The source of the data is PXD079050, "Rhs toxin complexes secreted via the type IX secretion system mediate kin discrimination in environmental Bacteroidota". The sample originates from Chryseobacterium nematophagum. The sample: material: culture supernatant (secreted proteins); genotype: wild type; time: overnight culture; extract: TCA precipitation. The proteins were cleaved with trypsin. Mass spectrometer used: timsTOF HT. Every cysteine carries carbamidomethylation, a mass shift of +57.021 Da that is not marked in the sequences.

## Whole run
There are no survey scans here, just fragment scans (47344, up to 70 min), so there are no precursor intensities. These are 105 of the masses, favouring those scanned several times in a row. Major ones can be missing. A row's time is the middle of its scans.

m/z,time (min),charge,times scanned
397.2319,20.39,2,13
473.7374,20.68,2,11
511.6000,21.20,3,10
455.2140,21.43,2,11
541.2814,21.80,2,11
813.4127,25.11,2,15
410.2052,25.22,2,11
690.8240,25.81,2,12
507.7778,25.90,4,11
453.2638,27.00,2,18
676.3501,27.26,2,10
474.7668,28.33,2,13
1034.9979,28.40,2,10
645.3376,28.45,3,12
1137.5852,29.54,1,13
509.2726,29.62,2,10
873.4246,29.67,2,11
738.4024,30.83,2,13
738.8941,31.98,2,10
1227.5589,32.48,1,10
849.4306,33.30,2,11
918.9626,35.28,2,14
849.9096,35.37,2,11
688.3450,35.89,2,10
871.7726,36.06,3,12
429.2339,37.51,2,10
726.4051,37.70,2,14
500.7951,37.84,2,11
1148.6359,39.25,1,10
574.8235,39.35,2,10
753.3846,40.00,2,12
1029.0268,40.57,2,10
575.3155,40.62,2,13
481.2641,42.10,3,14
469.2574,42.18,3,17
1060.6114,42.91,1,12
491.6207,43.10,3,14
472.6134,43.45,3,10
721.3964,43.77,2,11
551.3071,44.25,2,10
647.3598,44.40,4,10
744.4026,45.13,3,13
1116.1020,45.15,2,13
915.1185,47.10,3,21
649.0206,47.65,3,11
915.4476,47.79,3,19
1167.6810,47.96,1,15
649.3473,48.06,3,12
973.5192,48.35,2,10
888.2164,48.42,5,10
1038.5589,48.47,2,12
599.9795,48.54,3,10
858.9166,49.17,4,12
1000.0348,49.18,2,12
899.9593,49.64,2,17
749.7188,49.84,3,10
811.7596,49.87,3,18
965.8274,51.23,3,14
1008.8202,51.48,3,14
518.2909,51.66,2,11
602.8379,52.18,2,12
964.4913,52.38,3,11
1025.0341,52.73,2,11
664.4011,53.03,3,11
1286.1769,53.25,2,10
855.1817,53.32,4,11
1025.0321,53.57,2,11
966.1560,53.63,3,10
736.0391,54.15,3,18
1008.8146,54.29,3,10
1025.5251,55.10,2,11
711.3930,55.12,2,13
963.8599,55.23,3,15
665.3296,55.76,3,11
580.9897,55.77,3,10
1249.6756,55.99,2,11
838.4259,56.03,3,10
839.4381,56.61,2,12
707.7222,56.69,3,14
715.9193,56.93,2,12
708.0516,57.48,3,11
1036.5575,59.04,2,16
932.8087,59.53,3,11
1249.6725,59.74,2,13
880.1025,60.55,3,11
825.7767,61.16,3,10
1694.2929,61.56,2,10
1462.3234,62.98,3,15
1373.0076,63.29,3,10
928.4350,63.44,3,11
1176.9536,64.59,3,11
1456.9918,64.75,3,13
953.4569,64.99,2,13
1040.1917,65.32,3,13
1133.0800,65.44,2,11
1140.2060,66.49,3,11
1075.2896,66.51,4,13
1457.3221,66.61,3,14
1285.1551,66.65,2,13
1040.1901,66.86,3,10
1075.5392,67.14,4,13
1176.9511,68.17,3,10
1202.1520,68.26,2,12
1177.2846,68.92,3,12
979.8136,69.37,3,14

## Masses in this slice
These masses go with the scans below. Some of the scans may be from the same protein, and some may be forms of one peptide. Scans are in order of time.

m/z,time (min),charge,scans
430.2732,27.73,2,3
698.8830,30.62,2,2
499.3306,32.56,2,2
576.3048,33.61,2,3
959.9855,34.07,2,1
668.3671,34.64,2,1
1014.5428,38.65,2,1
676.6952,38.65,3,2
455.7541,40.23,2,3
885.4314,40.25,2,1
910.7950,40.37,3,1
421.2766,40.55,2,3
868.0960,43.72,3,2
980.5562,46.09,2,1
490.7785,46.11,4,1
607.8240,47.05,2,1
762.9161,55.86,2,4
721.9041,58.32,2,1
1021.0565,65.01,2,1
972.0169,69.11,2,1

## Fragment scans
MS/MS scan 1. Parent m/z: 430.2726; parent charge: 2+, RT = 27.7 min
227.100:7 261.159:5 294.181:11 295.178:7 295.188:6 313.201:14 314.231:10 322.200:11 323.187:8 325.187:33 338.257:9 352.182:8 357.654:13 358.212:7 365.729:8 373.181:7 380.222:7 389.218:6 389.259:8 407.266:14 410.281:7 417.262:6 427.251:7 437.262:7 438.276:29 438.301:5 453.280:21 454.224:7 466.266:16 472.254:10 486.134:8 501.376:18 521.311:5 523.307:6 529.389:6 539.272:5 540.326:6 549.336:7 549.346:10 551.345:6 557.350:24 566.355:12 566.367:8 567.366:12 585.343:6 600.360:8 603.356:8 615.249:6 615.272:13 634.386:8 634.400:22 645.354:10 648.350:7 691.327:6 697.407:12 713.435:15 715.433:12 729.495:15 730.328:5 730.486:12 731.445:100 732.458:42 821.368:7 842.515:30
Assigned peaks:
294.181,y2
407.266,y3
521.311,y4
261.159,y4^2
634.386,y5
731.445,y6
453.280,b4
566.367,b5
713.435,b6
549.336,b5-NH3
325.187,PLN internal
585.343,PLNIF internal
Proposed sequence: KPLNIFK
Confidence: confident, 99%
Protein: Beta sliding clamp (dnaN, A0A3M7TGK3)

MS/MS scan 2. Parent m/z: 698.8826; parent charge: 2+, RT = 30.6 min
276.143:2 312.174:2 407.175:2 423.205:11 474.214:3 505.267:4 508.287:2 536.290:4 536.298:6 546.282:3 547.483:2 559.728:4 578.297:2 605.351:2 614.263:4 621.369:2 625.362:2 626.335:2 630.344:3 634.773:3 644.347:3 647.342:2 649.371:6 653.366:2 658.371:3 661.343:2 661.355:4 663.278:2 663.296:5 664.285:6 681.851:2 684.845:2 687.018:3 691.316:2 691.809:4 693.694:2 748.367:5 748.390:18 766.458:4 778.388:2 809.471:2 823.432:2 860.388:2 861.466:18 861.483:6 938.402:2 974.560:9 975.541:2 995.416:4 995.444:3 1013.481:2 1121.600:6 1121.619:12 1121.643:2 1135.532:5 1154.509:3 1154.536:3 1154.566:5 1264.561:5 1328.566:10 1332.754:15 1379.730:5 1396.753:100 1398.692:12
Assigned peaks:
661.355,y6
748.390,y7
861.466,y8
974.560,y9
1121.619,y10
625.362,y11^2
276.143,b2
423.205,b3
536.290,b4
649.371,b5
823.432,b7
1396.753,parent
Proposed sequence: M[+15.9949]KFIISSGELQK
Confidence: confident, 99%
Protein: Beta sliding clamp (dnaN, A0A3M7TGK3)

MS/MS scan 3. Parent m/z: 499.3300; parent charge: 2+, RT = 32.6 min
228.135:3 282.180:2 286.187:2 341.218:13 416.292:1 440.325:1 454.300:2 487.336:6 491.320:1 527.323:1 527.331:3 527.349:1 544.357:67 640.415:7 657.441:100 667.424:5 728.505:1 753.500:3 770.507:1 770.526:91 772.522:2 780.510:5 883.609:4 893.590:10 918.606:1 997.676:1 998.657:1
Assigned peaks:
487.336,y4
544.357,y5
657.441,y6
770.526,y7
883.609,y8
228.135,b2
341.218,b3
454.300,b4
286.187,y2-NH3
527.331,y5-NH3
640.415,y6-NH3
753.500,y7-NH3
Proposed sequence: NLLLGAIKR
Confidence: confident, 99%
Protein: Beta sliding clamp (dnaN, A0A3M7TGK3)

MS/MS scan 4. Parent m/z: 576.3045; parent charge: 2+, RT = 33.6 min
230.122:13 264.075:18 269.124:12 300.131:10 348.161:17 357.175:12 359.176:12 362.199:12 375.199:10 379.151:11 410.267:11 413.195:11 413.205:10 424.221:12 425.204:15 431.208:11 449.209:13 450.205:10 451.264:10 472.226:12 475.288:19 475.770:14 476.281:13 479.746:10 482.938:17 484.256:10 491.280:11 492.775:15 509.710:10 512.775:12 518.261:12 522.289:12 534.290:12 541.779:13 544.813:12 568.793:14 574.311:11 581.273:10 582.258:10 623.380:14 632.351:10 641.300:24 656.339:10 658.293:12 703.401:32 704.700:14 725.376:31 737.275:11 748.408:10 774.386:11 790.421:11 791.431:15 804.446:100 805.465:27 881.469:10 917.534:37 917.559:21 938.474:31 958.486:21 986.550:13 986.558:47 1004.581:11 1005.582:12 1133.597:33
Assigned peaks:
362.199,y3
475.288,y4
703.401,y6
804.446,y7
917.534,y8
1004.581,y9
348.161,b3
449.209,b4
986.550,y9-H2O
1005.582,y9+i
Proposed sequence: M[+15.9949]SLTEVLQSK
Confidence: confident, 99%
Protein: Rhodanese-like domain-containing protein (D1632_14205, A0A3M7L805)

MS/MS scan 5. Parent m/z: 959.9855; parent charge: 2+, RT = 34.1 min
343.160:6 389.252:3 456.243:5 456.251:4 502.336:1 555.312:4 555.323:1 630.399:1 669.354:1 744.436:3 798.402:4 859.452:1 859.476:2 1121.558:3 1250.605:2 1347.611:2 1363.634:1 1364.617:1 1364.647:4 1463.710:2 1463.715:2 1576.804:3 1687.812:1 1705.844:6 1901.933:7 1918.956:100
Assigned peaks:
389.252,y3
502.336,y4
630.399,y5
744.436,y6
859.452,y7
1121.558,y9
1250.605,y10
1364.647,y11
1463.710,y12
1576.804,y13
1705.844,y14
343.160,b3
456.243,b4
555.312,b5
669.354,b6
798.402,b7
1347.611,y11-NH3
1687.812,y14-H2O
1918.956,parent
Proposed sequence: NVEIVNEFDDNQIKNK
Confidence: confident, 99%
Protein: DUF695 domain-containing protein (D1632_15400, A0A3M7LAE1)

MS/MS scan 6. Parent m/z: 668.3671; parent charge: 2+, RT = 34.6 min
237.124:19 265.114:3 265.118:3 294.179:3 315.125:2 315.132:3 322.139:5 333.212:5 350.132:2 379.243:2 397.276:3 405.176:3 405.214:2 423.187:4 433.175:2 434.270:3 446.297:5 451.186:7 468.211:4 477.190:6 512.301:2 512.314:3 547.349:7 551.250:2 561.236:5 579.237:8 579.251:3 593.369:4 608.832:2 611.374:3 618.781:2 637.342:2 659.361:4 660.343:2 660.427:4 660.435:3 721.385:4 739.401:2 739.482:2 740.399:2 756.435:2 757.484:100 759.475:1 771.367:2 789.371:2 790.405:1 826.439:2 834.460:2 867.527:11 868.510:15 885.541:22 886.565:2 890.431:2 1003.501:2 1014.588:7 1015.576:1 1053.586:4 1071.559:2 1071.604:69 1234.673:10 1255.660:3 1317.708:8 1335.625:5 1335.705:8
Assigned peaks:
333.212,y3
446.297,y4
547.349,y5
660.427,y6
757.484,y7
379.243,y7^2
885.541,y8
1014.588,y9
1071.604,y10
1234.673,y11
265.118,b2
322.139,b3
451.186,b4
579.237,b5
789.371,b7
890.431,b8
1003.501,b9
739.482,y7-H2O
867.527,y8-H2O
868.510,y8-NH3
434.270,y8-H2O^2
1053.586,y10-H2O
608.832,y11-H2O^2
433.175,b4-H2O
561.236,b5-H2O
771.367,b7-H2O
237.124,a2
423.187,a4
551.250,a5
659.361,parent-H2O^2
315.132,GEQ internal
350.132,YGE internal
611.374,PLTLSV internal
Proposed sequence: TYGEQPLTLSVK
Confidence: confident, 99%
Protein: Beta sliding clamp (dnaN, A0A3M7TGK3)

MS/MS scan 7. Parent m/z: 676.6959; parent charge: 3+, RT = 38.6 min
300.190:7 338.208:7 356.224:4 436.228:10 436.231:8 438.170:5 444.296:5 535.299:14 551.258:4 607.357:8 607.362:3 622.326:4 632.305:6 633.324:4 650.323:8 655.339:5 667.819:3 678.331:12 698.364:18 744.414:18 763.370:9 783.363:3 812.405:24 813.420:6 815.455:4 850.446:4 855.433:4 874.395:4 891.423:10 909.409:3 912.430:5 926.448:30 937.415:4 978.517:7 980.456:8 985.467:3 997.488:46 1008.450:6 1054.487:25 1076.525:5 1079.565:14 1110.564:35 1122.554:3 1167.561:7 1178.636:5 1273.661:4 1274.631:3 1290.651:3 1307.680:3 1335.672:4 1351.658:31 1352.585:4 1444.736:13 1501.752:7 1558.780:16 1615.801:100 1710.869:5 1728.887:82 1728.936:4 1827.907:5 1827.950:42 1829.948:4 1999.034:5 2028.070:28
Assigned peaks:
444.296,y4
607.357,y5
744.414,y6
815.455,y7
978.517,y8
1079.565,y9
1178.636,y10
1307.680,y11
1444.736,y12
1501.752,y13
1558.780,y14
1615.801,y15
1728.887,y16
1827.950,y17
300.190,b3
850.446,b9
1290.651,y11-NH3
1710.869,y16-H2O
2028.070,parent
Proposed sequence: SLVLGGGHEVTYAHYLGVR
Confidence: confident, 99%
Protein: Formimidoylglutamase (hutG, A0A3M7L9D3)
Likely co-fragmented peptide: EILANNYVFNR (2+, m/z 676.86): y3 436.231, y4 535.299, b6 655.339, y5 698.364, y6 812.405, y7 926.448, y8 997.488, y9 1110.564

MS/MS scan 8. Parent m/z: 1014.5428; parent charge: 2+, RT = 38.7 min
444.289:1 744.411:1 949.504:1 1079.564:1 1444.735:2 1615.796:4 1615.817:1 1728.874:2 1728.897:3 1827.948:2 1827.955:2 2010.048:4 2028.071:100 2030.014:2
The same neutral mass as scan 7, at another charge and at about the same time. Shared peaks include that scan's y4, y6, y9, y12, y15, y16 and y17.
Assigned peaks:
444.289,y4
744.411,y6
1079.564,y9
1444.735,y12
1615.796,y15
1728.874,y16
1827.948,y17
949.504,b10
2028.071,parent
Proposed sequence: SLVLGGGHEVTYAHYLGVR
Confidence: probable, 90%
Protein: Formimidoylglutamase (hutG, A0A3M7L9D3)

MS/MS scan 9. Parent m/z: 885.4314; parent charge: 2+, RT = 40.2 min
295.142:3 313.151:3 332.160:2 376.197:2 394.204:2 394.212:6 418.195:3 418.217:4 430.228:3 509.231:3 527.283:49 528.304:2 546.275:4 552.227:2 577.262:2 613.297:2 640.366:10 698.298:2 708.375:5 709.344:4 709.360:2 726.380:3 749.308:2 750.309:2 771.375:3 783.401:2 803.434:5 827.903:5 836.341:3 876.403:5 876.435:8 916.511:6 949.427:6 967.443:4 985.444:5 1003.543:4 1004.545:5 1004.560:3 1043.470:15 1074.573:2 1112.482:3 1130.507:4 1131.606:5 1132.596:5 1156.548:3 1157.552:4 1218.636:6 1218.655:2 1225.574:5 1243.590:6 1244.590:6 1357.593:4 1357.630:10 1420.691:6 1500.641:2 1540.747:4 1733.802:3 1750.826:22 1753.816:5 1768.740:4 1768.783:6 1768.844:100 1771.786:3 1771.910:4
Assigned peaks:
430.228,y4
527.283,y5
640.366,y6
803.434,y7
916.511,y8
1003.543,y9
1074.573,y10
1131.606,y11
1218.636,y12
1420.691,y14
552.227,b5
967.443,b10
1130.507,b11
1243.590,b12
332.160,b3-H2O
749.308,b8-H2O
836.341,b9-H2O
949.427,b10-H2O
1112.482,b11-H2O
1225.574,b12-H2O
876.435,parent-H2O^2
1004.545,y9+i
1244.590,b12+i
Proposed sequence: YSVSDSGASLYIPGEPK
Confidence: confident, 99%
Protein: Uncharacterized protein (D1632_06415, A0A3M7L953)

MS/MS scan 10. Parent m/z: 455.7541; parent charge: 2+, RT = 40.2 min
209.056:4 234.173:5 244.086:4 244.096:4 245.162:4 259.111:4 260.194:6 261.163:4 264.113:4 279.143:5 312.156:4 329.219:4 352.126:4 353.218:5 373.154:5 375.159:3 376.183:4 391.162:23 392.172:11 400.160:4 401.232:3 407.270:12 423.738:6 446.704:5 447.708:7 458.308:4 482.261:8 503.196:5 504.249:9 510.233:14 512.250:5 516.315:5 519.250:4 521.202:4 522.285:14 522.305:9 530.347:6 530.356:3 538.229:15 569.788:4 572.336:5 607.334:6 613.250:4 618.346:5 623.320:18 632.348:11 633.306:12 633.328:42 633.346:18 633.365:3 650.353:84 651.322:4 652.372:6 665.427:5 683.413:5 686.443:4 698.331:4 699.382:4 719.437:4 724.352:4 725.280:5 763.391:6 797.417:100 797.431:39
Assigned peaks:
260.194,y2
407.270,y3
522.285,y4
650.353,y5
797.417,y6
261.163,b2
504.249,b4
651.322,b5
632.348,y5-H2O
633.328,y5-NH3
633.306,b5-H2O
623.320,a5
244.096,QD internal
391.162,FQD internal
538.229,FQDF internal
Proposed sequence: IFQDFIK
Confidence: confident, 98%
Protein: Beta sliding clamp (dnaN, A0A3M7TGK3)

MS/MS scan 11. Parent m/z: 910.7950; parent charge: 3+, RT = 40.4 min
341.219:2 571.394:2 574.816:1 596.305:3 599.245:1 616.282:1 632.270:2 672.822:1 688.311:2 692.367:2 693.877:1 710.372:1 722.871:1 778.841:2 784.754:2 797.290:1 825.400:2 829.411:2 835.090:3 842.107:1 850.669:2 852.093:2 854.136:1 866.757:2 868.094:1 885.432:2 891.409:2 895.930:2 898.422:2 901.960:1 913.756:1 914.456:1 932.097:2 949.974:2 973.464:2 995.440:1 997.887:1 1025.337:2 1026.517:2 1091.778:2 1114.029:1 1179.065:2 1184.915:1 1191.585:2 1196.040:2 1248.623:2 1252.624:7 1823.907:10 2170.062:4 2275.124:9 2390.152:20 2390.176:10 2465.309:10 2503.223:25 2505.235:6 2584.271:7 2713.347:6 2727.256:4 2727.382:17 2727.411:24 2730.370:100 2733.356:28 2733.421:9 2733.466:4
Assigned peaks:
571.394,y5
2275.124,y18
2390.152,y19
2503.223,y20
835.090,y20^3
341.219,b3
616.282,b5
898.422,b8
2584.271,b21
722.871,y11-H2O^2
599.245,b5-NH3
2730.370,parent
Proposed sequence: NIIDCAPNLKEWEYSYYKPAKK
Confidence: probable, 90%
Protein: DUF695 domain-containing protein (D1632_15400, A0A3M7LAE1)

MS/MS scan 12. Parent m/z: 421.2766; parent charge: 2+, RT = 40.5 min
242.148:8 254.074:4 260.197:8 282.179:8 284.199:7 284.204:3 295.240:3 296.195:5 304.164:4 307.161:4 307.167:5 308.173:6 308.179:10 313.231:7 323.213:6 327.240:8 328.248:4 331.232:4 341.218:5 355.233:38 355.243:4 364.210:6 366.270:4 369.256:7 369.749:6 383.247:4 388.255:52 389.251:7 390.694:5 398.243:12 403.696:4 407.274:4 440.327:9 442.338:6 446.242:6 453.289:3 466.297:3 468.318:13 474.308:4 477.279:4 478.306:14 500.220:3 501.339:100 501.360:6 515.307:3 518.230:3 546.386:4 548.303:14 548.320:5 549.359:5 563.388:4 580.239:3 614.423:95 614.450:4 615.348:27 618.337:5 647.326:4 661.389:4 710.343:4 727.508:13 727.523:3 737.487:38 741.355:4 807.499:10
Relative to scan 3, the neutral mass is about 156.11 Da lighter. Shared peaks include scan 3's b3. Shifted by that mass: that scan's y4 to 331.232 (y3 here), y5 to 388.255 (y4 here), y6 to 501.339 (y5 here), y7 to 614.423 (y6 here), y8 to 727.508 (y7 here).
Assigned peaks:
260.197,y2
331.232,y3
388.255,y4
501.339,y5
614.423,y6
727.508,y7
341.218,b3
242.148,LGA internal
284.199,LLG internal
355.233,LLGA internal
Proposed sequence: NLLLGAIK
Confidence: confident, 99%
Protein: Beta sliding clamp (dnaN, A0A3M7TGK3)

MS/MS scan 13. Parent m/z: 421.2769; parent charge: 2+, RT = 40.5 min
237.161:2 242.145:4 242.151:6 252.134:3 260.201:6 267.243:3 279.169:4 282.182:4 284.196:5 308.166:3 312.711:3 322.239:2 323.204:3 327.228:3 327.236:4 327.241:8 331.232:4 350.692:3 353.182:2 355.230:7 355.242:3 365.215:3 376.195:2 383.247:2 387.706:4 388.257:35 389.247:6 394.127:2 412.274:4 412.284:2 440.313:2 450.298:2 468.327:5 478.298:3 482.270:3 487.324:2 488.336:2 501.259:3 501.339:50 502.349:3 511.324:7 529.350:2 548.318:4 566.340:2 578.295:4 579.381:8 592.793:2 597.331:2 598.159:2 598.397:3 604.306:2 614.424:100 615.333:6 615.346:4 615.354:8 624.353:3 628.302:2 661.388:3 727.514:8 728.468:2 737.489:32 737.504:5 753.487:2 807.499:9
The same precursor as scan 12 and at about the same time. Recurring here: scan 12's y2, y3, y4, y5, y6 and y7.
Assigned peaks:
260.201,y2
331.232,y3
388.257,y4
501.339,y5
614.424,y6
727.514,y7
511.324,b5
323.204,b3-H2O
412.274,parent-H2O^2
242.151,LGA internal
284.196,LLG internal
Proposed sequence: NLLLGAIK
Confidence: confident, 99%
Protein: Beta sliding clamp (dnaN, A0A3M7TGK3)

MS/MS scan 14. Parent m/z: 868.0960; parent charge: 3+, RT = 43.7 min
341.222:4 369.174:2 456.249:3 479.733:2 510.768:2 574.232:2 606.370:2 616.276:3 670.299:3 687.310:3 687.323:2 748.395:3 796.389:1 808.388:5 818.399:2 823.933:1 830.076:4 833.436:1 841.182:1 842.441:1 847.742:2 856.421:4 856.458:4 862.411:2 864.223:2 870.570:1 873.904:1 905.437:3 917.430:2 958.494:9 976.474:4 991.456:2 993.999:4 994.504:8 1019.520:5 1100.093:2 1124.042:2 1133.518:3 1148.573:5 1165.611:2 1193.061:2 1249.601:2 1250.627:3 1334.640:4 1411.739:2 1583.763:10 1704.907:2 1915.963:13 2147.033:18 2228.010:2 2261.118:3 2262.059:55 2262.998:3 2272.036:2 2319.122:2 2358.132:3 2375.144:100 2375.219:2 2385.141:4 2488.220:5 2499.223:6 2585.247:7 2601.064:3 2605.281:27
Compared with scan 11, the neutral mass is about 128.10 Da lighter. The peaks in common include scan 11's b3 and b5. Shifted by that mass: scan 11's y18 to 2147.033 (y17 here), y19 to 2262.059 (y18 here), y20 to 2375.144 (y19 here).
Assigned peaks:
606.370,y5
856.458,y7
1019.520,y8
1148.573,y9
1334.640,y10
796.389,y12^2
1915.963,y15
958.494,y15^2
993.999,y16^2
2147.033,y17
2262.059,y18
2375.144,y19
2488.220,y20
830.076,y20^3
341.222,b3
456.249,b4
616.276,b5
687.310,b6
1583.763,b13
873.904,b14^2
917.430,b15^2
2385.141,b19
1193.061,b19^2
2358.132,y19-NH3
670.299,b6-NH3
1250.627,b11-H2O
862.411,parent-NH3^3
994.504,y16^2+i
Proposed sequence: NIIDCAPNLKEWEYSYYKPAK
Confidence: confident, 99%
Protein: DUF695 domain-containing protein (D1632_15400, A0A3M7LAE1)

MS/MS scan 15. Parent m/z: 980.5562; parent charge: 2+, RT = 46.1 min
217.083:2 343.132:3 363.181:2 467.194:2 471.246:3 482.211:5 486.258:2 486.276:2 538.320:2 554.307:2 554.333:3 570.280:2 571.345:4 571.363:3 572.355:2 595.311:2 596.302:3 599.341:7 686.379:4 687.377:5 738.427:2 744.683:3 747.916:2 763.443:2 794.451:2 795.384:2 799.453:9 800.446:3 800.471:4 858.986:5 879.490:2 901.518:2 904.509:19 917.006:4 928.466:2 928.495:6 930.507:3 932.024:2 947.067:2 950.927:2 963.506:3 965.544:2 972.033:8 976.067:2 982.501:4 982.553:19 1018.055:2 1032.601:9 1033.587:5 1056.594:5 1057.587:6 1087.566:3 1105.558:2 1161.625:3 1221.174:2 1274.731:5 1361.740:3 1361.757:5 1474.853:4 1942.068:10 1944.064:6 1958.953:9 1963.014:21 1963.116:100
Assigned peaks:
482.211,y3
595.311,y4
904.509,y7
1032.601,y8
1161.625,y9
1274.731,y10
1361.757,y11
1474.853,y12
858.986,y14^2
486.258,b4
599.341,b5
686.379,b6
799.453,b7
928.495,b8
1056.594,b9
571.345,a5
972.033,parent-NH3^2
471.246,DEIL internal
Proposed sequence: KDEILSLEKPVIIFCR
Confidence: confident, 99%
Protein: Rhodanese-like domain-containing protein (D1632_14205, A0A3M7L805)

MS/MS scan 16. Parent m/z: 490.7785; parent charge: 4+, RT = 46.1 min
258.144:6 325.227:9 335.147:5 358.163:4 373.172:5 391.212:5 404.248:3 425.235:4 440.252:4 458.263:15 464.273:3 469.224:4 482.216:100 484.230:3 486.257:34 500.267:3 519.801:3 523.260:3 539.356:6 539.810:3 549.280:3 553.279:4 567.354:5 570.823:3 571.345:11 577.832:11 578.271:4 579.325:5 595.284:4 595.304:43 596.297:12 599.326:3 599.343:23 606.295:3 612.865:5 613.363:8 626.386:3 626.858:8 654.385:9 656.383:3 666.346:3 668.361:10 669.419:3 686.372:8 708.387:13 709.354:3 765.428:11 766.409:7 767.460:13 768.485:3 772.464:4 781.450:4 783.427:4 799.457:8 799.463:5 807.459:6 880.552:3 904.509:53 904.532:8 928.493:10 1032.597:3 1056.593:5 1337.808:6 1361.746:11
The same neutral mass as scan 15, in a different charge state and at about the same time. Shared peaks include that scan's b7, b8, b9, y3, y4, y7, y8 and y11.
Assigned peaks:
335.147,y2
482.216,y3
595.304,y4
708.387,y5
807.459,y6
904.509,y7
1032.597,y8
1361.746,y11
373.172,b3
486.257,b4
599.343,b5
686.372,b6
799.457,b7
928.493,b8
1056.593,b9
626.858,b11^2
578.271,y4-NH3
469.224,b4-NH3
668.361,b6-H2O
781.450,b7-H2O
519.801,b9-H2O^2
458.263,a4
571.345,a5
258.144,EK internal
358.163,DEI internal
Proposed sequence: KDEILSLEKPVIIFCR
Confidence: confident, 99%
Protein: Rhodanese-like domain-containing protein (D1632_14205, A0A3M7L805)

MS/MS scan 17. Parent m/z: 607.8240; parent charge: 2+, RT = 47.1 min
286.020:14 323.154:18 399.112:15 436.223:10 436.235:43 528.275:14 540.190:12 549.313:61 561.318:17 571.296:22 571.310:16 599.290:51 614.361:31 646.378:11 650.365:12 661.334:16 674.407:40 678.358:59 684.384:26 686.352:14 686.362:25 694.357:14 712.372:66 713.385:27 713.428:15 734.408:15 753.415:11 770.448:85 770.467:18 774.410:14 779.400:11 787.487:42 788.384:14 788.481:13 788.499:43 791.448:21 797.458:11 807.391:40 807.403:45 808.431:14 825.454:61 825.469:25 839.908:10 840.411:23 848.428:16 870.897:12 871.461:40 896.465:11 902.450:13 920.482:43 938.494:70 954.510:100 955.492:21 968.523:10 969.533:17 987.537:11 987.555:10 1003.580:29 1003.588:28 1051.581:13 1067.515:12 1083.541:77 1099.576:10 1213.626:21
Assigned peaks:
753.415,y6
938.494,y8
1051.581,y9
599.290,b5
712.372,b6
825.469,b7
954.510,b8
1083.541,b9
920.482,y8-H2O
694.357,b6-H2O
808.431,b7-NH3
571.296,a5
684.384,a6
Proposed sequence: YLANHLLEQ[+0.9840]I
Confidence: confident, 99%
Protein: DUF695 domain-containing protein (D1632_15400, A0A3M7LAE1)

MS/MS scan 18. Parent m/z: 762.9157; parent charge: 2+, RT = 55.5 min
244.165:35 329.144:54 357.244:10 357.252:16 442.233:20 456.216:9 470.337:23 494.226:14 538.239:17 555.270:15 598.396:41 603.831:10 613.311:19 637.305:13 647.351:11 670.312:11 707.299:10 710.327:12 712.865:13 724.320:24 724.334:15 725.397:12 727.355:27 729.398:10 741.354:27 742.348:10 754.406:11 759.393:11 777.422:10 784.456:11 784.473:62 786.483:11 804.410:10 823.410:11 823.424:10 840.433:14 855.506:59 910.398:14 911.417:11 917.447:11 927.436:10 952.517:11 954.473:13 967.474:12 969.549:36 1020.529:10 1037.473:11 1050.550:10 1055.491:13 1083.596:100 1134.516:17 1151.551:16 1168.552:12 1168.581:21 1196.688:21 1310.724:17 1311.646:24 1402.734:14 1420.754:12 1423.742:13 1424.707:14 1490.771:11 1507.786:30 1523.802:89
Assigned peaks:
244.165,y2
357.252,y3
470.337,y4
598.396,y5
784.473,y6
855.506,y7
969.549,y8
1083.596,y9
1196.688,y10
1310.724,y11
329.144,b3
442.233,b4
670.312,b6
741.354,b7
927.436,b8
1055.491,b9
1168.581,b10
952.517,y8-NH3
647.351,y11-NH3^2
724.320,b7-NH3
910.398,b8-NH3
1037.473,b9-H2O
1151.551,b10-NH3
754.406,parent-NH3^2
Proposed sequence: DVNLNNAWQLIPK
Confidence: confident, 99%
Protein: DUF1735 domain-containing protein (D1632_04395, A0A3M7LEB5)

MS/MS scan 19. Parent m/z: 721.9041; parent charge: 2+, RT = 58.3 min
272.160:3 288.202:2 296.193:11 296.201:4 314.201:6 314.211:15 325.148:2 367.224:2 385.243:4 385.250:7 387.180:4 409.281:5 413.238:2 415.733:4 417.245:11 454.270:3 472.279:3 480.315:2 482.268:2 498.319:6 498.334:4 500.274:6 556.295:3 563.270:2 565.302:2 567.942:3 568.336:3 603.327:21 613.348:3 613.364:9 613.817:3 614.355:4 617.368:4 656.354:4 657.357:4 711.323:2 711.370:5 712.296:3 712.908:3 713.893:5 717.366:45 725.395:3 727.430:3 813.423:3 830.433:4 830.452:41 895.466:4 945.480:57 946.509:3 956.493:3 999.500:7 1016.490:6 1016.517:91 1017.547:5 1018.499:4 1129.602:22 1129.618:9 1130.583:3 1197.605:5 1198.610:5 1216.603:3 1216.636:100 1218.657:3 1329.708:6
Assigned peaks:
288.202,y2
417.245,y3
603.327,y4
717.366,y5
830.452,y6
415.733,y6^2
945.480,y7
1016.517,y8
1129.602,y9
565.302,y9^2
1216.636,y10
1329.708,y11
314.211,b3
498.334,b5
613.348,b6
813.423,y6-NH3
999.500,y8-NH3
556.295,y9-H2O^2
1198.610,y10-H2O
656.354,y11-H2O^2
296.193,b3-H2O
409.281,b4-H2O
480.315,b5-H2O
712.908,parent-H2O^2
272.160,SLA internal
385.243,LSLA internal
413.238,LADL internal
Proposed sequence: ILSLADLNWEIR
Confidence: confident, 99%
Protein: DUF695 domain-containing protein (D1632_15400, A0A3M7LAE1)

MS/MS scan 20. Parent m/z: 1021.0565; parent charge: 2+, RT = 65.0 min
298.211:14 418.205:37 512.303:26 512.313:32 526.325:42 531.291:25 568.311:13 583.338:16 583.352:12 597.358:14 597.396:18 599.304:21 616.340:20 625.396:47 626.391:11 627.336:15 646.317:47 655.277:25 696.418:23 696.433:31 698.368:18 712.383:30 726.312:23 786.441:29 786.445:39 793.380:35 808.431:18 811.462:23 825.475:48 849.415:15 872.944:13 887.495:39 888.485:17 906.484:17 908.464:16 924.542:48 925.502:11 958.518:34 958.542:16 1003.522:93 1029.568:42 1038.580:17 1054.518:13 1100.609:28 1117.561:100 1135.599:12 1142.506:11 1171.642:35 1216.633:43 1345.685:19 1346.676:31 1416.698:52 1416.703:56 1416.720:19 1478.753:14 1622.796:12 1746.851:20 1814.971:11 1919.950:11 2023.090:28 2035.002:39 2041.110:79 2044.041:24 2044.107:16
Assigned peaks:
418.205,y3
531.291,y4
646.317,y5
793.380,y6
906.484,y7
1003.522,y8
1117.561,y9
1216.633,y10
1345.685,y11
1416.720,y12
298.211,b3
526.325,b5
625.396,b6
696.433,b7
825.475,b8
924.542,b9
1038.580,b10
597.396,a6
2041.110,parent
Proposed sequence: LLALDVAEVNPLFDIQDR
Confidence: confident, 99%
Protein: Formimidoylglutamase (hutG, A0A3M7L9D3)

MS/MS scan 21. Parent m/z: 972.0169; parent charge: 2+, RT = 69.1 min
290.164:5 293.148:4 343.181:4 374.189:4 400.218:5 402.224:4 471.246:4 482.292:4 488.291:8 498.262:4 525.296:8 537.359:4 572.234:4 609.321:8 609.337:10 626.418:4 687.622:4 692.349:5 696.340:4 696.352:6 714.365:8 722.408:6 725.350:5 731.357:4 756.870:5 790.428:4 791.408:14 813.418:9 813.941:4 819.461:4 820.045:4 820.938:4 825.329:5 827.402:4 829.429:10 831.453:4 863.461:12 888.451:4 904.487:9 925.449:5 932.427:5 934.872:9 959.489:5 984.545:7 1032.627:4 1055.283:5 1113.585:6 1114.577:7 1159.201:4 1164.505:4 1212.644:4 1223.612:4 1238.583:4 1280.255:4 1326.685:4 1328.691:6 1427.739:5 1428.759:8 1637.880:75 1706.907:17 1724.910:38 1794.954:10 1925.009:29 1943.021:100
Assigned peaks:
609.321,y5
722.408,y6
984.545,y8
1113.585,y9
1212.644,y10
1326.685,y11
1427.739,y12
714.365,y12^2
1637.880,y14
1724.910,y15
959.489,b9
1706.907,y15-H2O
498.262,b5-H2O
813.418,b8-NH3
1943.021,parent
Proposed sequence: FASPLTNVEYVLEGYLK
Confidence: confident, 99%
Protein: Uncharacterized protein (D1632_06415, A0A3M7L953)

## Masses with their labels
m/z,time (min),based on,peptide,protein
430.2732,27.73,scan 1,KPLNIFK,dnaN
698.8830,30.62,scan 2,M[+15.9949]KFIISSGELQK,dnaN
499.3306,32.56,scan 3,NLLLGAIKR,dnaN
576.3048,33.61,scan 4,M[+15.9949]SLTEVLQSK,Rhodanese-like domain-containing protein (A0A3M7L805)
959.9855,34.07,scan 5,NVEIVNEFDDNQIKNK,DUF695 domain-containing protein (A0A3M7LAE1)
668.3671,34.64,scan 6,TYGEQPLTLSVK,dnaN
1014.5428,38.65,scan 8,SLVLGGGHEVTYAHYLGVR,hutG
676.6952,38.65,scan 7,SLVLGGGHEVTYAHYLGVR,hutG
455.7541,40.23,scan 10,IFQDFIK,dnaN
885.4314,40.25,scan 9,YSVSDSGASLYIPGEPK,Uncharacterized protein (A0A3M7L953)
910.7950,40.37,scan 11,NIIDCAPNLKEWEYSYYKPAKK,DUF695 domain-containing protein (A0A3M7LAE1)
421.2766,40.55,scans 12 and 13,NLLLGAIK,dnaN
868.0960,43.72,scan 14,NIIDCAPNLKEWEYSYYKPAK,DUF695 domain-containing protein (A0A3M7LAE1)
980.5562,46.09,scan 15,KDEILSLEKPVIIFCR,Rhodanese-like domain-containing protein (A0A3M7L805)
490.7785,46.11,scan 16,KDEILSLEKPVIIFCR,Rhodanese-like domain-containing protein (A0A3M7L805)
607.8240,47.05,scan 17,YLANHLLEQ[+0.9840]I,DUF695 domain-containing protein (A0A3M7LAE1)
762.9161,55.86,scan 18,DVNLNNAWQLIPK,DUF1735 domain-containing protein (A0A3M7LEB5)
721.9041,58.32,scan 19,ILSLADLNWEIR,DUF695 domain-containing protein (A0A3M7LAE1)
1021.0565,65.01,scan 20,LLALDVAEVNPLFDIQDR,hutG
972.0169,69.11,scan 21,FASPLTNVEYVLEGYLK,Uncharacterized protein (A0A3M7L953)

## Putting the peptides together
- Scans 1, 2, 3, 6, 10, 12 and 13: 6 peptides of Beta sliding clamp (dnaN, A0A3M7TGK3). These scans cover residues 1-12, 73-91, 202-208 and 265-273 of its 376 residues.
- Scans 4, 15 and 16: 2 peptides of Rhodanese-like domain-containing protein (D1632_14205, A0A3M7L805). These scans cover residues 1-10 and 44-59 of its 99 residues.
- Scans 5, 11, 14, 17 and 19: 5 peptides of DUF695 domain-containing protein (D1632_15400, A0A3M7LAE1). These scans cover residues 37-48, 73-94, 168-183 and 188-197 of its 197 residues.
- Scans 7, 8 and 20: 2 peptides of Formimidoylglutamase (hutG, A0A3M7L9D3). These scans cover residues 115-133 and 275-292 of its 307 residues.
- Scans 9 and 21: 2 peptides of Uncharacterized protein (D1632_06415, A0A3M7L953). These scans cover residues 3-19 and 50-66 of its 145 residues.